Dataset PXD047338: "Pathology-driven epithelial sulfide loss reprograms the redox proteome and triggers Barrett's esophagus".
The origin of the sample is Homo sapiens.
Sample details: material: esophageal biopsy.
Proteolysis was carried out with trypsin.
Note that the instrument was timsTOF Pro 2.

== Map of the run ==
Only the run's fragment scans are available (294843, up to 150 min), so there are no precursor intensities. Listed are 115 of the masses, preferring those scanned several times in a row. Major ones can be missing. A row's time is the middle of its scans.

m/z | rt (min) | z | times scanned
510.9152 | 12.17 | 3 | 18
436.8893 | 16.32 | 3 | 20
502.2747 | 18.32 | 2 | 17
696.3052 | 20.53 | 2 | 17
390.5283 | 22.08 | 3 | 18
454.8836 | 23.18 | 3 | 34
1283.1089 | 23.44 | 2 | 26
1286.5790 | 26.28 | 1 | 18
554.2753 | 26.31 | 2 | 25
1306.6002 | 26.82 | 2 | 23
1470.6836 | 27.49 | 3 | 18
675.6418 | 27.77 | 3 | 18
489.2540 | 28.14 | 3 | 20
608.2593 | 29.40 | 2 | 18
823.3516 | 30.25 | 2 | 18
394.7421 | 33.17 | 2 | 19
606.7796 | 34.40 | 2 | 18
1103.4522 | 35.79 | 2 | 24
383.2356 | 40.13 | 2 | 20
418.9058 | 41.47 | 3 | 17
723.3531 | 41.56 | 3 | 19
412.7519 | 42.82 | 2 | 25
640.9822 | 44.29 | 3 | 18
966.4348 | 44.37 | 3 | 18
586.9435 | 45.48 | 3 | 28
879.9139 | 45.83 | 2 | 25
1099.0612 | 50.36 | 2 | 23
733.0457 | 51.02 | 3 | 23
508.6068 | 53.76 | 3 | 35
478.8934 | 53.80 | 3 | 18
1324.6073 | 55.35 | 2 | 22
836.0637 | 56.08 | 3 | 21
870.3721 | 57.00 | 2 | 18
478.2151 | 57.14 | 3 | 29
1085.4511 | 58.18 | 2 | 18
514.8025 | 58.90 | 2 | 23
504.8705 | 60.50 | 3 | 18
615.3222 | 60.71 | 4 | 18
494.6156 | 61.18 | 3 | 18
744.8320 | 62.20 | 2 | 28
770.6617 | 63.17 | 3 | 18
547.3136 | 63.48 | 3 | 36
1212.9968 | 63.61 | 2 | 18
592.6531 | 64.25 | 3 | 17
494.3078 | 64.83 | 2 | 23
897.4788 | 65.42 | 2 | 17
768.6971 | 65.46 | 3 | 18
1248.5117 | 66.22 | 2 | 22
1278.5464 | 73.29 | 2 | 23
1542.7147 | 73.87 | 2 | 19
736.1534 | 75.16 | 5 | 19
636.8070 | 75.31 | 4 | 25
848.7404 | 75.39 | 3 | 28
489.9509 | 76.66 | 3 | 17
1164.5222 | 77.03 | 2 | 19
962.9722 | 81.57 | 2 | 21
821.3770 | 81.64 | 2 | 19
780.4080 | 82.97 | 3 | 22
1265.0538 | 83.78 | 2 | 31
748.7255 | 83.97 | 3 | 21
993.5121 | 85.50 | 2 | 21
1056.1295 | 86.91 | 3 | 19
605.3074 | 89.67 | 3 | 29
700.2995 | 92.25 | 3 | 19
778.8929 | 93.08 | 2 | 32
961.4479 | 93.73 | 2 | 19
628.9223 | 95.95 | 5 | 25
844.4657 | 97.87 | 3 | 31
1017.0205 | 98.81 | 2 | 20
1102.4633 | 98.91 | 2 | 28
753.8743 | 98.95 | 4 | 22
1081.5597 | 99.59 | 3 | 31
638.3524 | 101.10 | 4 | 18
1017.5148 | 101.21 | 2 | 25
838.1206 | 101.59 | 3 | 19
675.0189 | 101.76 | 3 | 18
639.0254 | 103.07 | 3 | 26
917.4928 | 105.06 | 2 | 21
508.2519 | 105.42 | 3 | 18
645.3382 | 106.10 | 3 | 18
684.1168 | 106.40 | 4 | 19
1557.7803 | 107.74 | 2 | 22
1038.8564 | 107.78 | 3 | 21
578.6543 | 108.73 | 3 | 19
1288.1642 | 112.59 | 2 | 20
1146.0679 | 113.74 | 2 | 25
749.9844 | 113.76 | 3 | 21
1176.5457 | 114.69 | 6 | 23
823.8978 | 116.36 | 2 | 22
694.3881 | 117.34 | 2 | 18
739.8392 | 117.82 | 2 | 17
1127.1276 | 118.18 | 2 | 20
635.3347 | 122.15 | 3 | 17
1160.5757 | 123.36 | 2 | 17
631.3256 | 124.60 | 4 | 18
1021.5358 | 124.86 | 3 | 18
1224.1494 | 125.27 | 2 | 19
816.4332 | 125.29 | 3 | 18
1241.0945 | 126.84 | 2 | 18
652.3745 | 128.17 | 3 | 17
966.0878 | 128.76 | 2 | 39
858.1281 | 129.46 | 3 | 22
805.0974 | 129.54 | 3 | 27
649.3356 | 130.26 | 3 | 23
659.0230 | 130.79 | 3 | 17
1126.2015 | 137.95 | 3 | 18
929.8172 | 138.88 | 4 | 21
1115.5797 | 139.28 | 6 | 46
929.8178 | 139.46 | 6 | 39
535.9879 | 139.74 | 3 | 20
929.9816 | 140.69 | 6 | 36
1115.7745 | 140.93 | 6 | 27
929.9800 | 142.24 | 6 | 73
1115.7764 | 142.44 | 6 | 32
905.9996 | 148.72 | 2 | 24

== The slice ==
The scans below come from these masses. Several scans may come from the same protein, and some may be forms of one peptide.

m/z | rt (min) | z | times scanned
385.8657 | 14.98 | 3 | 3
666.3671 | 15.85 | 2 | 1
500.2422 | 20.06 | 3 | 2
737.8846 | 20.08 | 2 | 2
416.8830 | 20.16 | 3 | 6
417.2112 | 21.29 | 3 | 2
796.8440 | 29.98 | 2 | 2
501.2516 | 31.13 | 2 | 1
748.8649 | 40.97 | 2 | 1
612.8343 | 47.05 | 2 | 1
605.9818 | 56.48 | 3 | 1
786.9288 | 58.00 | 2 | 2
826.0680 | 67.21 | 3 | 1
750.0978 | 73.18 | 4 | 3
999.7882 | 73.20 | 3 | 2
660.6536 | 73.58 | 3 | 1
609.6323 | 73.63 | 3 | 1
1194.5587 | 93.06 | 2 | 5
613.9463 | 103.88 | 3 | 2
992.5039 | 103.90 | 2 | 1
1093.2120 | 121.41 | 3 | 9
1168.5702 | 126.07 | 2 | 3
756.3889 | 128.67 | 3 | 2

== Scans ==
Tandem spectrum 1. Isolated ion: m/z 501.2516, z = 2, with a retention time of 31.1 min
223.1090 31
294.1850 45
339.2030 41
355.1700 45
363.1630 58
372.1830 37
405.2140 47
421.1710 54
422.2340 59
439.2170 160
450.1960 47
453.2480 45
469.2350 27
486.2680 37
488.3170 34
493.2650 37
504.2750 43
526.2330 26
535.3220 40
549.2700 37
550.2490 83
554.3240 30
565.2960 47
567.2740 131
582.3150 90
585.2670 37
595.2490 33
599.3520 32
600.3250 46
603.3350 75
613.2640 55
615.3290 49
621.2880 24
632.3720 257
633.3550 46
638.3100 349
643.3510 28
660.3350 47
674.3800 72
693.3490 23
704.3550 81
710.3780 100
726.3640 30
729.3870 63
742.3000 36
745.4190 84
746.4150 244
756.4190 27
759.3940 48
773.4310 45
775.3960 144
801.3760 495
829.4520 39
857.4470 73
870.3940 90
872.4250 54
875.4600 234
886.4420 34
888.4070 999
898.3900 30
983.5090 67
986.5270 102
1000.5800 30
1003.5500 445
Candidate sequences:
#1 ISYAQYEK (confidence 0.99)
Peak annotations: 439.2170 -> y3 | 567.2740 -> y4 | 638.3100 -> y5 | 801.3760 -> y6 | 888.4070 -> y7 | 549.2700 -> y4-H2O | 550.2490 -> y4-NH3 | 621.2880 -> y5-NH3 | 870.3940 -> y7-H2O | 363.1630 -> YAQ internal | 421.1710 -> QYE internal | 450.1960 -> SYAQ internal

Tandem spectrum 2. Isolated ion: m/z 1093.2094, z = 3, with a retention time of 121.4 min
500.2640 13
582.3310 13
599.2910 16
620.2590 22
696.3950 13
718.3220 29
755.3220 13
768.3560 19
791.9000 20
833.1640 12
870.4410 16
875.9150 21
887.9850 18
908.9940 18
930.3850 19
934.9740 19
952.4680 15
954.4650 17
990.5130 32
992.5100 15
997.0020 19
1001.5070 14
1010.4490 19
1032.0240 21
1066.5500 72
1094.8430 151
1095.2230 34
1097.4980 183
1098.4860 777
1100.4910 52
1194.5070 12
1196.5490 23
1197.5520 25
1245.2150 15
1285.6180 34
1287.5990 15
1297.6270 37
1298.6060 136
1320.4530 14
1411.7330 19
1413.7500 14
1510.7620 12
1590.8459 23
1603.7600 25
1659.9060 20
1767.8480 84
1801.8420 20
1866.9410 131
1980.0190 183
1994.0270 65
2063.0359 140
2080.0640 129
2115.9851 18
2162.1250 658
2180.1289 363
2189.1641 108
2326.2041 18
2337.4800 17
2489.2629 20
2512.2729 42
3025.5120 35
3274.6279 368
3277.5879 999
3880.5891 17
Candidate sequences:
#1 M(ox)KEIAEAYLGYPVTNAVITVPAYFN(deam)DSQR (confidence 0.55)
#2 M(ox)KEIAEAYLGYPVTNAVITVPAYFNDSQR(cit) (confidence 0.15)
#3 M(ox)KEIAEAYLGYPVTNAVITVPAYFNDSQ(deam)R (confidence 0.10)
#4 other (confidence 0.20)
Peak annotations, taking the likeliest candidate: 620.2590 -> y5 | 930.3850 -> y7 | 1098.4860 -> y9 | 1197.5520 -> y10 | 599.2910 -> y10 2+ | 1298.6060 -> y11 | 1510.7620 -> y13 | 997.0020 -> y18 2+ | 2326.2041 -> y21 | 2489.2629 -> y22 | 1285.6180 -> b11 | 791.9000 -> b14 2+ | 1767.8480 -> b16 | 1866.9410 -> b17 | 1980.0190 -> b18 | 990.5130 -> b18 2+ | 2180.1289 -> b20 | 875.9150 -> b16-NH3 2+ | 2063.0359 -> b19-H2O | 1032.0240 -> b19-H2O 2+ | 2162.1250 -> b20-H2O

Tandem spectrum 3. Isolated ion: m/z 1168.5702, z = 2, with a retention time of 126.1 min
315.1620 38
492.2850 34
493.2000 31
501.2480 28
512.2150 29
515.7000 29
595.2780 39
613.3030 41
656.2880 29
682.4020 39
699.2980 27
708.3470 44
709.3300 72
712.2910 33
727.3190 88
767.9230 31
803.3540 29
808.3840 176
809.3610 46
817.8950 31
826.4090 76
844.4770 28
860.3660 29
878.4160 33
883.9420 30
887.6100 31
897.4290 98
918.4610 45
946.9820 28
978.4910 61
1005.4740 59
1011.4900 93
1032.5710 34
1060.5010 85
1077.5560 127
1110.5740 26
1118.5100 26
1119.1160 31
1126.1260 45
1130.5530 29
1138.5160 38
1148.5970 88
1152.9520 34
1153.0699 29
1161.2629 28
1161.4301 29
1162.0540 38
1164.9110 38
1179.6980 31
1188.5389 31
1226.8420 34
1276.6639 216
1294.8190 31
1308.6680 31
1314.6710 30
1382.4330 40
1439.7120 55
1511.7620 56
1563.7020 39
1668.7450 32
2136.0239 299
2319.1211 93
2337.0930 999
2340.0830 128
Candidate sequences:
#1 SINPDEAVAYGAAVQAAILM(diox)GDK (confidence 0.80)
#2 other (confidence 0.20)
Peak annotations: 595.2780 -> y5 | 708.3470 -> y6 | 978.4910 -> y9 | 1077.5560 -> y10 | 1148.5970 -> y11 | 1276.6639 -> y13 | 1439.7120 -> y14 | 1011.4900 -> y20 2+ | 2136.0239 -> y21 | 315.1620 -> b3 | 656.2880 -> b6 | 727.3190 -> b7 | 826.4090 -> b8 | 897.4290 -> b9 | 1060.5010 -> b10 | 1188.5389 -> b12 | 808.3840 -> b8-H2O | 809.3610 -> b8-NH3

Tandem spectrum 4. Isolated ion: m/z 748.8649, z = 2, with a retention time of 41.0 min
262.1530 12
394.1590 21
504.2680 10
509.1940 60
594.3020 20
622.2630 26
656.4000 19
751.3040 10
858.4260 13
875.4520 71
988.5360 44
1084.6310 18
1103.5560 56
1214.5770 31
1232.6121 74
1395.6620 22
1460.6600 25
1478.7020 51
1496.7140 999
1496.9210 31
Candidate sequences:
#1 TYEDIKENLESR (confidence 0.99)
Peak annotations: 262.1530 -> y2 | 504.2680 -> y4 | 875.4520 -> y7 | 988.5360 -> y8 | 1103.5560 -> y9 | 1232.6121 -> y10 | 1395.6620 -> y11 | 394.1590 -> b3 | 509.1940 -> b4 | 622.2630 -> b5 | 858.4260 -> y7-NH3 | 1214.5770 -> y10-H2O | 1496.7140 -> precursor

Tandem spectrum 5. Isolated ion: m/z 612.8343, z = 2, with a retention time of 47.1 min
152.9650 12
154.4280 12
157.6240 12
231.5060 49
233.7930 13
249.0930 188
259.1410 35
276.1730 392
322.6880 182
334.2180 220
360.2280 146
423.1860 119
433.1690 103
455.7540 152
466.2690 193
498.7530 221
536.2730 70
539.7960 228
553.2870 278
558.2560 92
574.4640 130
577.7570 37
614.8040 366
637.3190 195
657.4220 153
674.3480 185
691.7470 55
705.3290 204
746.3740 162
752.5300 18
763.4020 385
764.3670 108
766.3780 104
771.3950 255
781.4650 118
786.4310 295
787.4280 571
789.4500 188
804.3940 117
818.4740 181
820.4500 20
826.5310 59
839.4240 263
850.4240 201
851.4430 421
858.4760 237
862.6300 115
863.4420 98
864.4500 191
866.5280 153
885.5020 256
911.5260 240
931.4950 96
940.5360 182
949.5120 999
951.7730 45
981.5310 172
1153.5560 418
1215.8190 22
Candidate sequences:
#1 FKVSQVIM(ox)EK (confidence 0.99)
Peak annotations: 423.1860 -> y3 | 536.2730 -> y4 | 763.4020 -> y6 | 850.4240 -> y7 | 276.1730 -> b2 | 949.5120 -> b8 | 746.3740 -> y6-NH3 | 786.4310 -> y7-CH4SO | 885.5020 -> y8-CH4SO | 259.1410 -> b2-NH3 | 931.4950 -> b8-H2O

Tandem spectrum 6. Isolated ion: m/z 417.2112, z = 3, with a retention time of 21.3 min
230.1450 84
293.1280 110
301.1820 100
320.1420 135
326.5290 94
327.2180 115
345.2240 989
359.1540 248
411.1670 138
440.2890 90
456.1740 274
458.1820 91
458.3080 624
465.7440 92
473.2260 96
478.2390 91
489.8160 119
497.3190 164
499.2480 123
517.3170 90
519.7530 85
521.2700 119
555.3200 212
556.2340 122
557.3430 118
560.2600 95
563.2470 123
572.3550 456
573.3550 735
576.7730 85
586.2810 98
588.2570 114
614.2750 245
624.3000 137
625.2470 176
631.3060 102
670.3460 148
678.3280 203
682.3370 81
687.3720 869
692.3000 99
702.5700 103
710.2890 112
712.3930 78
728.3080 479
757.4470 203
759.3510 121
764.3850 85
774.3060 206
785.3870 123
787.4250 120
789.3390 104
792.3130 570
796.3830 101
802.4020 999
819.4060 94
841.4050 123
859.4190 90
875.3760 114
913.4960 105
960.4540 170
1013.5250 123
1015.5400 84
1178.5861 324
Candidate sequences:
#1 AM(ox)TKDN(deam)NLLGR (confidence 0.85)
#2 AM(ox)TKDNN(deam)LLGR (confidence 0.15)
Peak annotations, taking the likeliest candidate: 345.2240 -> y3 | 458.3080 -> y4 | 572.3550 -> y5 | 687.3720 -> y6 | 802.4020 -> y7 | 1178.5861 -> y10 | 563.2470 -> b5 | 792.3130 -> b7 | 555.3200 -> y5-NH3 | 670.3460 -> y6-NH3 | 785.3870 -> y7-NH3 | 1013.5250 -> y9-H2O | 499.2480 -> b5-CH4SO | 614.2750 -> b6-CH4SO | 774.3060 -> b7-H2O | 841.4050 -> b8-CH4SO | 359.1540 -> KDN(deam) internal

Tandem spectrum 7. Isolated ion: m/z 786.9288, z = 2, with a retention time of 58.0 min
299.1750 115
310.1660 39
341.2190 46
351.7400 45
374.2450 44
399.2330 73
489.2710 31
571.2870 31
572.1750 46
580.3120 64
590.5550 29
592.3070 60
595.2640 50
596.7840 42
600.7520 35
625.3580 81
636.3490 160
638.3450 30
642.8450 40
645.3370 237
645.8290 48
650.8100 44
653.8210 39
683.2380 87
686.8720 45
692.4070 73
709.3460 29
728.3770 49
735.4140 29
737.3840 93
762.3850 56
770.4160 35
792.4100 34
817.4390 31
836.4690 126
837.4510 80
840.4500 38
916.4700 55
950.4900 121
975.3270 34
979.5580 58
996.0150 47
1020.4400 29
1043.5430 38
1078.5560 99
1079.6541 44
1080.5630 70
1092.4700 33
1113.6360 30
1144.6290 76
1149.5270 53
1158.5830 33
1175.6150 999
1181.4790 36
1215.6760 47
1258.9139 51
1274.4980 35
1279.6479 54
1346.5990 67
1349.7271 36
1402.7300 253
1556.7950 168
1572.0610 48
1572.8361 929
Candidate sequences:
#1 VALNPQNTVFDAKR (confidence 0.99)
Peak annotations: 374.2450 -> y3 | 489.2710 -> y4 | 636.3490 -> y5 | 735.4140 -> y6 | 836.4690 -> y7 | 950.4900 -> y8 | 1078.5560 -> y9 | 1175.6150 -> y10 | 645.3370 -> y11 2+ | 1402.7300 -> y12 | 737.3840 -> b7 | 1158.5830 -> y10-NH3 | 728.3770 -> y13-H2O 2+ | 1572.8361 -> precursor

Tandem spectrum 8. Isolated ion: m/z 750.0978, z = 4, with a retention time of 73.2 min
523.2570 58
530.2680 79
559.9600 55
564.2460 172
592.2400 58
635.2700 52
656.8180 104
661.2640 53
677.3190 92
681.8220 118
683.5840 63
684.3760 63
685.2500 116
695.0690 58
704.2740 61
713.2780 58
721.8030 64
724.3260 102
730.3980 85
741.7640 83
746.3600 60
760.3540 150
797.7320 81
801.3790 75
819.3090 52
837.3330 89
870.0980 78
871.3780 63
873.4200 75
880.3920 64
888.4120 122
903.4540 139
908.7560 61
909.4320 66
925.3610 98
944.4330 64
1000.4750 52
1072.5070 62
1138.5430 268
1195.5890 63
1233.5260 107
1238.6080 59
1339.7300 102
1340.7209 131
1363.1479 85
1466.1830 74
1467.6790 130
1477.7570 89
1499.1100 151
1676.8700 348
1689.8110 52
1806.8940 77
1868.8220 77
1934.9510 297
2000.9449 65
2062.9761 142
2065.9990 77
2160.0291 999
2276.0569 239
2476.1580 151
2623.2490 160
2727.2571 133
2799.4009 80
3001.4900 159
Candidate sequences:
#1 DSATM(ox)SLDPEEEAEHPIKISYAQYEK (confidence 0.90)
Peak annotations: 801.3790 -> y6 | 888.4120 -> y7 | 1339.7300 -> y11 | 1676.8700 -> y14 | 903.4540 -> y15 2+ | 1934.9510 -> y16 | 2276.0569 -> y19 | 1138.5430 -> y19 2+ | 2476.1580 -> y21 | 1238.6080 -> y21 2+ | 2623.2490 -> y22 | 908.7560 -> y23 3+ | 681.8220 -> y23 4+ | 837.3330 -> b8 | 1868.8220 -> b17 | 871.3780 -> y7-NH3 | 1072.5070 -> y18-NH3 2+ | 819.3090 -> b8-H2O

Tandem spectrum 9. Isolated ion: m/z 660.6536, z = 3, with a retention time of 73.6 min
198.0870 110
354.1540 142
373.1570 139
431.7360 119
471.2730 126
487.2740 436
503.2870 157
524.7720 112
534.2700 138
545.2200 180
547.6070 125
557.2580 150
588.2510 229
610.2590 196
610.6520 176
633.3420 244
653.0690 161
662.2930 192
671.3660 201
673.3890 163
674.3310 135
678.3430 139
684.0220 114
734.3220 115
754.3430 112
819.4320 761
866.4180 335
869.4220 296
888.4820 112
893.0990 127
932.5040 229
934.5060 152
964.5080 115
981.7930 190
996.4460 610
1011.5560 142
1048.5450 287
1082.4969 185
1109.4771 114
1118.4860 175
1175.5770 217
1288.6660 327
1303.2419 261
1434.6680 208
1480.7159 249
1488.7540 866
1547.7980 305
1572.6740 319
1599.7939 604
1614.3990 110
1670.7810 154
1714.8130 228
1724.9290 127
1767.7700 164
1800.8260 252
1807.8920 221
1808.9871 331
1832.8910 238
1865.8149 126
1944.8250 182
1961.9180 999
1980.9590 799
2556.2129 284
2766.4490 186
Candidate sequences:
#1 M(ox)TDQEAIQDLWQW(ox)RK (confidence 0.35)
#2 other (confidence 0.65)
Peak annotations: 633.3420 -> y4 | 819.4320 -> y5 | 932.5040 -> y6 | 1175.5770 -> y8 | 1288.6660 -> y9 | 1488.7540 -> y11 | 866.4180 -> y13 2+ | 1832.8910 -> y14 | 487.2740 -> y3-H2O | 671.3660 -> y10-H2O 2+ | 1599.7939 -> y12-NH3 | 1714.8130 -> y13-NH3

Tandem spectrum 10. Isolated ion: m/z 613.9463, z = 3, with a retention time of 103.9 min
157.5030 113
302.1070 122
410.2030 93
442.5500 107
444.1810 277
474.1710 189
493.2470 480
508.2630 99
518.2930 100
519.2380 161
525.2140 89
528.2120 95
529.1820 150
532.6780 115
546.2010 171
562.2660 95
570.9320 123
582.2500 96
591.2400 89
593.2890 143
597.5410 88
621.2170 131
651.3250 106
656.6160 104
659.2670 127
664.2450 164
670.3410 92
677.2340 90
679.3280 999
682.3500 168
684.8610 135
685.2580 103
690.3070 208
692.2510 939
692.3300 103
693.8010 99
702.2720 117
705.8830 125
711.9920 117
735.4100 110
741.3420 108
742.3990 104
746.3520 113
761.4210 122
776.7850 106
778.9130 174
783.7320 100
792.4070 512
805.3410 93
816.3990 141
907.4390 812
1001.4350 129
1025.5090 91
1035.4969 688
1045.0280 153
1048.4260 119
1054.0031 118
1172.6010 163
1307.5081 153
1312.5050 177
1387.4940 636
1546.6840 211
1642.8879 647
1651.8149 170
Candidate sequences:
#1 M(ox)TDQEAIQDLWQW(kyn)R (confidence 0.85)
#2 other (confidence 0.15)
Peak annotations: 493.2470 -> y3 | 679.3280 -> y4 | 792.4070 -> y5 | 907.4390 -> y6 | 1035.4969 -> y7 | 621.2170 -> b5 | 692.2510 -> b6 | 805.3410 -> b7 | 1048.4260 -> b9 | 474.1710 -> b4-H2O | 741.3420 -> b7-CH4SO

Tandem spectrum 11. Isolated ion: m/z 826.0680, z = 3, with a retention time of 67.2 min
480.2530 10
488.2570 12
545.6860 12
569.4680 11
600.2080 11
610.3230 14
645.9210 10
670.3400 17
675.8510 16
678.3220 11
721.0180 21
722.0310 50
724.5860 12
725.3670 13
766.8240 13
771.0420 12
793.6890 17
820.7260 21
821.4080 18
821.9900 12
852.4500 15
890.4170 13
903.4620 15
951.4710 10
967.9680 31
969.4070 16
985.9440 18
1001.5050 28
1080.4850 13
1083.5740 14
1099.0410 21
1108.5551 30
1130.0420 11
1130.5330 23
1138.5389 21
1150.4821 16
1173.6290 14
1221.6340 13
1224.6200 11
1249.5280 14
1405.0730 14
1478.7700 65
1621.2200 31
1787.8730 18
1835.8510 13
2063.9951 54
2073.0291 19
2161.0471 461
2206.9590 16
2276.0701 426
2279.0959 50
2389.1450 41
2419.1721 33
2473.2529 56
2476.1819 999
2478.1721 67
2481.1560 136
Compared with scan 8, this peptide measures about 521.18 Da lighter. Shared peaks include that scan's y15 2+, y19 and y19 2+.
Candidate sequences:
#1 SLDPEEEAEHPIKISYAQYEK (confidence 0.55)
#2 other (confidence 0.45)
Peak annotations: 1001.5050 -> y8 | 903.4620 -> y15 2+ | 967.9680 -> y16 2+ | 2063.9951 -> y17 | 2161.0471 -> y18 | 721.0180 -> y18 3+ | 2276.0701 -> y19 | 1138.5389 -> y19 2+ | 2389.1450 -> y20 | 1787.8730 -> y15-H2O | 1130.0420 -> y19-NH3 2+ | 2476.1819 -> precursor

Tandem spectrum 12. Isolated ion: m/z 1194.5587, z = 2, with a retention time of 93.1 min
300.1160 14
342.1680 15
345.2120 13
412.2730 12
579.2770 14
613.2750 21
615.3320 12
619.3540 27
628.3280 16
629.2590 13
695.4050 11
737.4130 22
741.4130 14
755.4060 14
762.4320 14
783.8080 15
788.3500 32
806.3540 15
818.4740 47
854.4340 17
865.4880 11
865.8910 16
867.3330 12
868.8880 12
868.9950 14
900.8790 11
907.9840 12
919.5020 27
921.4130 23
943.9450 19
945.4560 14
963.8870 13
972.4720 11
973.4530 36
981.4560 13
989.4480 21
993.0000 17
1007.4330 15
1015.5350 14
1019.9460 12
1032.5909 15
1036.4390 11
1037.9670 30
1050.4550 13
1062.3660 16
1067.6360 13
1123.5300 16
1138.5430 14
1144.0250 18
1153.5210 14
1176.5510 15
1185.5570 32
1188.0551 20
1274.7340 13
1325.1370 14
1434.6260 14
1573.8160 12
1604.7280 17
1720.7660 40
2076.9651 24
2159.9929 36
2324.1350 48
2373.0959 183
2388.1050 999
Candidate sequences:
#1 DLTDTLM(ox)DNM(ox)SSLTSLSVSTPK (confidence 0.90)
Peak annotations: 345.2120 -> y3 | 818.4740 -> y8 | 919.5020 -> y9 | 1032.5909 -> y10 | 972.4720 -> y18 2+ | 2159.9929 -> y20 | 806.3540 -> b7 | 788.3500 -> b7-H2O | 1185.5570 -> precursor-H2O 2+ | 2388.1050 -> precursor

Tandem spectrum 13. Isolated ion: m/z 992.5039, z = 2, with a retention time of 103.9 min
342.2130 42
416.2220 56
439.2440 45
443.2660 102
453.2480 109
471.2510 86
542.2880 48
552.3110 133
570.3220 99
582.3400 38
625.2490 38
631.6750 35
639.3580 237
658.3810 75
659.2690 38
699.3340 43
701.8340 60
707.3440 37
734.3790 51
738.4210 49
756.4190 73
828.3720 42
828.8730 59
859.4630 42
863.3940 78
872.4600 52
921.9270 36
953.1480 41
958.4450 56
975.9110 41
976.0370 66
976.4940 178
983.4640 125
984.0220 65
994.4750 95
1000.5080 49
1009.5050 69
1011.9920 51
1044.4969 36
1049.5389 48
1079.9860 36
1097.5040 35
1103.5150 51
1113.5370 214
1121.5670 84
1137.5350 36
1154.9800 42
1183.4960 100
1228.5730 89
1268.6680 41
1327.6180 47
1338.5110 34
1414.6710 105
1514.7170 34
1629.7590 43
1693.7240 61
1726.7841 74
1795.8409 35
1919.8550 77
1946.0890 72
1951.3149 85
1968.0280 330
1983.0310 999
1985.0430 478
Candidate sequences:
#1 SIQAAVSVDPFYEM(ox)LAAR (confidence 0.90)
Peak annotations: 1113.5370 -> y9 | 1228.5730 -> y10 | 1327.6180 -> y11 | 1414.6710 -> y12 | 471.2510 -> b5 | 570.3220 -> b6 | 756.4190 -> b8 | 1049.5389 -> y9-CH4SO | 699.3340 -> y12-NH3 2+ | 453.2480 -> b5-H2O | 552.3110 -> b6-H2O | 639.3580 -> b7-H2O | 738.4210 -> b8-H2O

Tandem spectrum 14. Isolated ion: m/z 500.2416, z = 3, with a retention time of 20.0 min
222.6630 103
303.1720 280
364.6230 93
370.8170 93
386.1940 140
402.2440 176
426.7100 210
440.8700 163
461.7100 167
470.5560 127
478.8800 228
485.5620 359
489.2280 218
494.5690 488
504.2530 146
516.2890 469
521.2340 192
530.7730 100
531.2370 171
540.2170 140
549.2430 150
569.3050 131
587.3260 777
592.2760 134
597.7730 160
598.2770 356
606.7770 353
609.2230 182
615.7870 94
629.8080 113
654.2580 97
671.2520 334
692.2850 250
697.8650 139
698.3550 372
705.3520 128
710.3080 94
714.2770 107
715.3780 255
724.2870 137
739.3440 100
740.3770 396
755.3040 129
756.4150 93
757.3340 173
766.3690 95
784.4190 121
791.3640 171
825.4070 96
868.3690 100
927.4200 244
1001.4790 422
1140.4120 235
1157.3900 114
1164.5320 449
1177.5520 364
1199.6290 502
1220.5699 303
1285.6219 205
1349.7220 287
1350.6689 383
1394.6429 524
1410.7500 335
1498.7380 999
Candidate sequences:
#1 NKSTESLQANVQR with an aluminium ion in place of three protons (+23.958 Da) (unlocalised) (confidence 0.90)
Peak annotations: 303.1720 -> y2 | 402.2440 -> y3 | 516.2890 -> y4 | 587.3260 -> y5 | 715.3780 -> y6 | 671.2520 -> b6 | 549.2430 -> b10 2+ | 698.3550 -> y6-NH3 | 494.5690 -> precursor-NH3 3+

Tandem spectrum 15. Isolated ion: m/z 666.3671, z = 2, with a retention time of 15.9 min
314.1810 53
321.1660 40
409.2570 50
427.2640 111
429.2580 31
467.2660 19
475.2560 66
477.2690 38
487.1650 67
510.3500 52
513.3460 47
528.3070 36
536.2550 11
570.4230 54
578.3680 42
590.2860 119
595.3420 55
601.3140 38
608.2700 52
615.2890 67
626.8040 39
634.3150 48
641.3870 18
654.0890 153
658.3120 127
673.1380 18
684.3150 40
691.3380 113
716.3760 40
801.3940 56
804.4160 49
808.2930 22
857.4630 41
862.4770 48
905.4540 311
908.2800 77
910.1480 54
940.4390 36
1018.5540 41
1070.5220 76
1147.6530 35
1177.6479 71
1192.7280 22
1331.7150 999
Candidate sequences:
#1 ANKITITN(deam)DKGR (confidence 0.99)
Peak annotations: 475.2560 -> y4 | 590.2860 -> y5 | 691.3380 -> y6 | 804.4160 -> y7 | 905.4540 -> y8 | 1018.5540 -> y9 | 314.1810 -> b3 | 427.2640 -> b4 | 528.3070 -> b5 | 641.3870 -> b6 | 857.4630 -> b8 | 409.2570 -> b4-H2O | 1331.7150 -> precursor

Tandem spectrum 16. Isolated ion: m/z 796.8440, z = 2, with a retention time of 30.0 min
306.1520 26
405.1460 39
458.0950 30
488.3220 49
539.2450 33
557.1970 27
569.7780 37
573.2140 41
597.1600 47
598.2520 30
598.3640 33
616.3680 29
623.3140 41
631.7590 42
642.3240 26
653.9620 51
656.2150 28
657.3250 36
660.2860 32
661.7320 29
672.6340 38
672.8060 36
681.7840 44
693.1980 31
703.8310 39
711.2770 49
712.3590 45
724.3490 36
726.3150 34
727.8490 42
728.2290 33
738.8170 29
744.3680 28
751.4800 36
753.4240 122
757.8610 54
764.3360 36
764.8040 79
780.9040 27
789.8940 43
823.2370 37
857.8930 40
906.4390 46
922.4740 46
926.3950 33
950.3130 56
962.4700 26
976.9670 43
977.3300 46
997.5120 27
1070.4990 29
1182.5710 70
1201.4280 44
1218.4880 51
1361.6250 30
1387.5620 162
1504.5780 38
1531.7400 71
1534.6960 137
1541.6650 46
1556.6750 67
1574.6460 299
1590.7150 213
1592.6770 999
Candidate sequences:
#1 VDNDENEHQLSLR with an aluminium ion in place of three protons (+23.958 Da) (unlocalised) (confidence 0.40)
#2 other (confidence 0.60)
Peak annotations: 488.3220 -> y4 | 616.3680 -> y5 | 753.4240 -> y6 | 906.4390 -> y7 | 573.2140 -> b5 | 977.3300 -> b8 | 598.3640 -> y5-H2O | 823.2370 -> b7-NH3 | 1201.4280 -> b10-NH3

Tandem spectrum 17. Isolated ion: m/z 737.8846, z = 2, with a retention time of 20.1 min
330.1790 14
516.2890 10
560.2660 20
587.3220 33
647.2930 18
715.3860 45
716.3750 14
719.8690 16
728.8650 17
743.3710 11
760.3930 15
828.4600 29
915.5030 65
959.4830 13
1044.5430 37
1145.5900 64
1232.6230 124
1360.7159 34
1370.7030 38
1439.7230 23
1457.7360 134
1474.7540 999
Against scan 14, the neutral mass is about 23.95 Da lighter. Recurring here: that scan's y4, y5 and y6. Shifted by that mass: that scan's b6 to 647.2930.
Candidate sequences:
#1 NKSTESLQANVQR (confidence 0.99)
Peak annotations: 516.2890 -> y4 | 587.3220 -> y5 | 715.3860 -> y6 | 828.4600 -> y7 | 915.5030 -> y8 | 1044.5430 -> y9 | 1145.5900 -> y10 | 1232.6230 -> y11 | 1360.7159 -> y12 | 330.1790 -> b3 | 560.2660 -> b5 | 647.2930 -> b6 | 760.3930 -> b7 | 959.4830 -> b9 | 1474.7540 -> precursor

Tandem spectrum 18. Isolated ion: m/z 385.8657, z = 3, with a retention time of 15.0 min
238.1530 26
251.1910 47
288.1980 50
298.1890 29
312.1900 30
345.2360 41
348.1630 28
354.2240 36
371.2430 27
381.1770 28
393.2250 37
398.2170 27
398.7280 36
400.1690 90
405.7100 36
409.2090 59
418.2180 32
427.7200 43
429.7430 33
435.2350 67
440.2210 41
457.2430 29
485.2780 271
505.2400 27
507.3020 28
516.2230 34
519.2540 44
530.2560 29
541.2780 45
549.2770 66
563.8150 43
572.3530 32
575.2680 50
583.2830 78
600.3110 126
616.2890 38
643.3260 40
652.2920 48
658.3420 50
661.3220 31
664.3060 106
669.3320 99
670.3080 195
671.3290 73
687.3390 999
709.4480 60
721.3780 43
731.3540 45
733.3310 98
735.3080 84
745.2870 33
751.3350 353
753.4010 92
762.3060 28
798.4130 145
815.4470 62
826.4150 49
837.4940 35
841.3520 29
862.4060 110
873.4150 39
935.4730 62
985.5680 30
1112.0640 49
Candidate sequences:
#1 YLKSDNM(ox)IR (confidence 0.99)
Peak annotations: 288.1980 -> y2 | 435.2350 -> y3 | 549.2770 -> y4 | 664.3060 -> y5 | 751.3350 -> y6 | 440.2210 -> y7 2+ | 485.2780 -> y4-CH4SO | 687.3390 -> y6-CH4SO | 733.3310 -> y6-H2O | 862.4060 -> y7-NH3

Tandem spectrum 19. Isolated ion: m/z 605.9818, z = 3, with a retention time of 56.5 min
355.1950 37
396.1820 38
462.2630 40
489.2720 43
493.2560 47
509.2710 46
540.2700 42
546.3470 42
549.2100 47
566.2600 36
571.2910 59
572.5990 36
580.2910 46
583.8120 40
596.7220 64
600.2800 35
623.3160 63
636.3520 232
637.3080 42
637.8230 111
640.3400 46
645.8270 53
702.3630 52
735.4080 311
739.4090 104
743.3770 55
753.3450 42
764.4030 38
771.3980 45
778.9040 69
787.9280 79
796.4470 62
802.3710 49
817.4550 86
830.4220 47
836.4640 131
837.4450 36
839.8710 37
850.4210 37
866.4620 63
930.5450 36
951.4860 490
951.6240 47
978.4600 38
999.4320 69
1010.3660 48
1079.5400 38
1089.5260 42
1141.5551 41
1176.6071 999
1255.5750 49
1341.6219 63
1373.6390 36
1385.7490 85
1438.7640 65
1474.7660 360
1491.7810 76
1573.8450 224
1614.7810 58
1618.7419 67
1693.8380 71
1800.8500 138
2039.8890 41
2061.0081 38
Against scan 7, this peptide measures about 243.08 Da heavier. The peaks in common include that scan's y4, y5, y6 and y7.
Candidate sequences:
#1 NQVALNPQN(deam)TVFDAKR (confidence 0.98)
Peak annotations: 489.2720 -> y4 | 636.3520 -> y5 | 735.4080 -> y6 | 836.4640 -> y7 | 951.4860 -> y8 | 1079.5400 -> y9 | 540.2700 -> y9 2+ | 1176.6071 -> y10 | 645.8270 -> y11 2+ | 702.3630 -> y12 2+ | 1474.7660 -> y13 | 1573.8450 -> y14 | 640.3400 -> b6 | 580.2910 -> y10-NH3 2+ | 637.3080 -> y11-NH3 2+ | 778.9040 -> y14-NH3 2+ | 396.1820 -> b4-NH3 | 509.2710 -> b5-NH3 | 623.3160 -> b6-NH3

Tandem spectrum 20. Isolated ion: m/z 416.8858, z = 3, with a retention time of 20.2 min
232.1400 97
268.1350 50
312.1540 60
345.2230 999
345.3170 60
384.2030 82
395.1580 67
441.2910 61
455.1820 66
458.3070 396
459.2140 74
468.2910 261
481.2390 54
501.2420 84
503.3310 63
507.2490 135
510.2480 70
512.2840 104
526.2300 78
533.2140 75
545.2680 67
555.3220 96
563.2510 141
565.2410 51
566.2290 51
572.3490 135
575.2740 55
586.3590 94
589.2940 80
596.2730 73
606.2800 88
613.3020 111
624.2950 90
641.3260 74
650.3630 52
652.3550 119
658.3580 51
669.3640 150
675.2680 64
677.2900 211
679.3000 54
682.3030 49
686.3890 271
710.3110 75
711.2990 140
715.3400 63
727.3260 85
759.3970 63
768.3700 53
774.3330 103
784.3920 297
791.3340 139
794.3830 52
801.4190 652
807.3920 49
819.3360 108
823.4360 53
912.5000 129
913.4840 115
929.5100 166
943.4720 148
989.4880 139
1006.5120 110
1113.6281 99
Relative to scan 6, this peptide measures about 0.98 Da lighter. The peaks in common include scan 6's b5, y3, y4 and y5. Moved by the same mass: scan 6's b7 to 791.3340, y6 to 686.3890, y7 to 801.4190.
Candidate sequences:
#1 AM(ox)TKDNNLLGR (confidence 0.99)
Peak annotations: 232.1400 -> y2 | 345.2230 -> y3 | 458.3070 -> y4 | 572.3490 -> y5 | 686.3890 -> y6 | 801.4190 -> y7 | 929.5100 -> y8 | 563.2510 -> b5 | 677.2900 -> b6 | 791.3340 -> b7 | 555.3220 -> y5-NH3 | 669.3640 -> y6-NH3 | 784.3920 -> y7-NH3

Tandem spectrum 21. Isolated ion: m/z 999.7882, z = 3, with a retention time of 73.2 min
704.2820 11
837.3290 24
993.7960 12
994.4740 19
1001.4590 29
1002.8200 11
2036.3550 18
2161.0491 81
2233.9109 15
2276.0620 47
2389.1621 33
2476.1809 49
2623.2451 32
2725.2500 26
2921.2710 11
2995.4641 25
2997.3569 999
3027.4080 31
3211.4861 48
The same neutral mass as scan 8, at another charge and at about the same time. The peaks in common include that scan's b8, y19, y21 and y22.
Candidate sequences:
#1 DSATM(ox)SLDPEEEAEHPIKISYAQYEK (confidence 0.60)
#2 other (confidence 0.40)
Peak annotations: 2161.0491 -> y18 | 2276.0620 -> y19 | 2389.1621 -> y20 | 2476.1809 -> y21 | 2623.2451 -> y22 | 837.3290 -> b8 | 704.2820 -> b7-H2O | 993.7960 -> precursor-H2O 3+ | 2997.3569 -> precursor

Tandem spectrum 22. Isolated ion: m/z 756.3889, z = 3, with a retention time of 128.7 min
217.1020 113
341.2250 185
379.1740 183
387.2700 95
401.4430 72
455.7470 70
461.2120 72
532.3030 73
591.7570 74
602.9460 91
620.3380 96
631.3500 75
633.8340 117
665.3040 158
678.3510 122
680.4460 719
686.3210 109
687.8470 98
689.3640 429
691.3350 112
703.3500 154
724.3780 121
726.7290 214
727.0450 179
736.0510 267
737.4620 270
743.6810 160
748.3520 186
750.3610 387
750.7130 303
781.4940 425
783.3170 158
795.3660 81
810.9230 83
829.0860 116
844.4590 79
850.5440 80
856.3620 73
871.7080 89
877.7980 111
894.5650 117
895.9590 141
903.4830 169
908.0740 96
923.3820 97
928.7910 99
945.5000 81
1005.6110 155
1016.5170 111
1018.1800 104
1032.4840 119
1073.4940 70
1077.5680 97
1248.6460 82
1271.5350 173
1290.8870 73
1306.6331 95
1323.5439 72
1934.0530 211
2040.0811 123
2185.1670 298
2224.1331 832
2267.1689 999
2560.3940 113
Candidate sequences:
#1 M(ox)SVQPTVSLGGFEITPPVVLR with an aluminium ion in place of three protons (+23.958 Da); the site is not settled (confidence 0.35)
#2 other (confidence 0.65)
Peak annotations: 387.2700 -> y3 | 680.4460 -> y6 | 781.4940 -> y7 | 894.5650 -> y8 | 903.4830 -> y17 2+ | 1934.0530 -> y18 | 1016.5170 -> b10 | 750.7130 -> precursor-NH3 3+ | 2267.1689 -> precursor

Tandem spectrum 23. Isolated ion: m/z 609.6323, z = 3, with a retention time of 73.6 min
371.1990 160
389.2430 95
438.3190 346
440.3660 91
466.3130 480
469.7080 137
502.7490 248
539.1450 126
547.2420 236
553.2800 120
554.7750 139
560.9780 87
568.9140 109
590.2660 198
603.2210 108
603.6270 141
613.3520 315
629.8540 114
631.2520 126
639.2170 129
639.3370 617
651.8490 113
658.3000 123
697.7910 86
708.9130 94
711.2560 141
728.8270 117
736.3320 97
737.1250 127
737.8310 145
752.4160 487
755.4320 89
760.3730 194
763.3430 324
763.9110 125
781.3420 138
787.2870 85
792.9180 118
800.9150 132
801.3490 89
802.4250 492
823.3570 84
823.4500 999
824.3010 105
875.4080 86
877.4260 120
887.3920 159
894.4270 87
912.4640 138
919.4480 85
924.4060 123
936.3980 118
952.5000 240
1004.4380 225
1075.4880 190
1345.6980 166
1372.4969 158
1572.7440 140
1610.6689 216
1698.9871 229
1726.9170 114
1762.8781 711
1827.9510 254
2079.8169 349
Candidate sequences:
#1 RLPVM(ox)M(ox)DEALSYLEK (confidence 0.99)
Peak annotations: 389.2430 -> y3 | 639.3370 -> y5 | 752.4160 -> y6 | 823.4500 -> y7 | 952.5000 -> y8 | 466.3130 -> b4 | 613.3520 -> b5 | 760.3730 -> b6 | 875.4080 -> b7 | 1004.4380 -> b8 | 1075.4880 -> b9 | 438.3190 -> a4 | 603.6270 -> precursor-H2O 3+ | 539.1450 -> M(ox)M(ox)DE internal

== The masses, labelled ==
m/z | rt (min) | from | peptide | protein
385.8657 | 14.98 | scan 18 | YLKSDNM(ox)IR | TGM3
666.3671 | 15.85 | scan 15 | ANKITITN(deam)DKGR | HSPA1A (or a close relative)
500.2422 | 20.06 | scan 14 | NKSTESLQANVQR, carrying an aluminium ion in place of three protons (+23.958 Da) at an undetermined site | RPL13
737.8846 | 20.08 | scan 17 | NKSTESLQANVQR | RPL13
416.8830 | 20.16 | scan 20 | AM(ox)TKDNNLLGR | HSPA1A (or a close relative)
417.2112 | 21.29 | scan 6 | AM(ox)TKDN(deam)NLLGR (site uncertain) | HSPA1A (or a close relative)
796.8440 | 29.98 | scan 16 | VDNDENEHQLSLR plus an aluminium ion in place of three protons (+23.958 Da), site not determined (only a guess) | NPM1, if the peptide is right
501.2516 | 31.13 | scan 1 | ISYAQYEK | TGM3
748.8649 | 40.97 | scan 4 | TYEDIKENLESR | MPST
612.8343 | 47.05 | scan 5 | FKVSQVIM(ox)EK | PSIP1
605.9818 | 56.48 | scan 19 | NQVALNPQN(deam)TVFDAKR | HSPA1A
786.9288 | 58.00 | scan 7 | VALNPQNTVFDAKR | HSPA1A
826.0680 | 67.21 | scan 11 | SLDPEEEAEHPIKISYAQYEK (uncertain) | TGM3, if the peptide is right
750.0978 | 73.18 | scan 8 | DSATM(ox)SLDPEEEAEHPIKISYAQYEK | TGM3
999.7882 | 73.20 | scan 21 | DSATM(ox)SLDPEEEAEHPIKISYAQYEK (uncertain) | TGM3, if the peptide is right
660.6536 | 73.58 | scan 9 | M(ox)TDQEAIQDLWQW(ox)RK (only a guess) | NPM1, if the peptide is right
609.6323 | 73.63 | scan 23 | RLPVM(ox)M(ox)DEALSYLEK | ALG5
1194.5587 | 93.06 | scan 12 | DLTDTLM(ox)DNM(ox)SSLTSLSVSTPK | SCYL2
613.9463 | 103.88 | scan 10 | M(ox)TDQEAIQDLWQW(kyn)R | NPM1
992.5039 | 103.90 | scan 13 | SIQAAVSVDPFYEM(ox)LAAR | CYTH2
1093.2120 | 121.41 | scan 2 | M(ox)KEIAEAYLGYPVTNAVITVPAYFN(deam)DSQR (site uncertain) | HSPA1A
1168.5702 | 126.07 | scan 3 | SINPDEAVAYGAAVQAAILM(diox)GDK (uncertain) | HSPA1A (or a close relative), if the peptide is right
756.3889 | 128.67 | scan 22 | M(ox)SVQPTVSLGGFEITPPVVLR and an aluminium ion in place of three protons (+23.958 Da), position not fixed by the fragments (only a guess) | NPM1, if the peptide is right

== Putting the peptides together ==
- Scans 1, 8 and 18: 3 peptides of Protein-glutamine gamma-glutamyltransferase E (TGM3, Q08188). These scans cover residues 537-571 of its 693 residues. Scans 11 and 21 may belong here too.
- Scans 2, 6, 7, 15, 19 and 20: 5 peptides of Heat shock 70 kDa protein 1A (HSPA1A, P0DMV8). These scans cover residues 57-72, 127-155, 448-458 and 498-509 of its 641 residues. 2 of the peptides could also come from a close relative. Scan 3 may belong here too.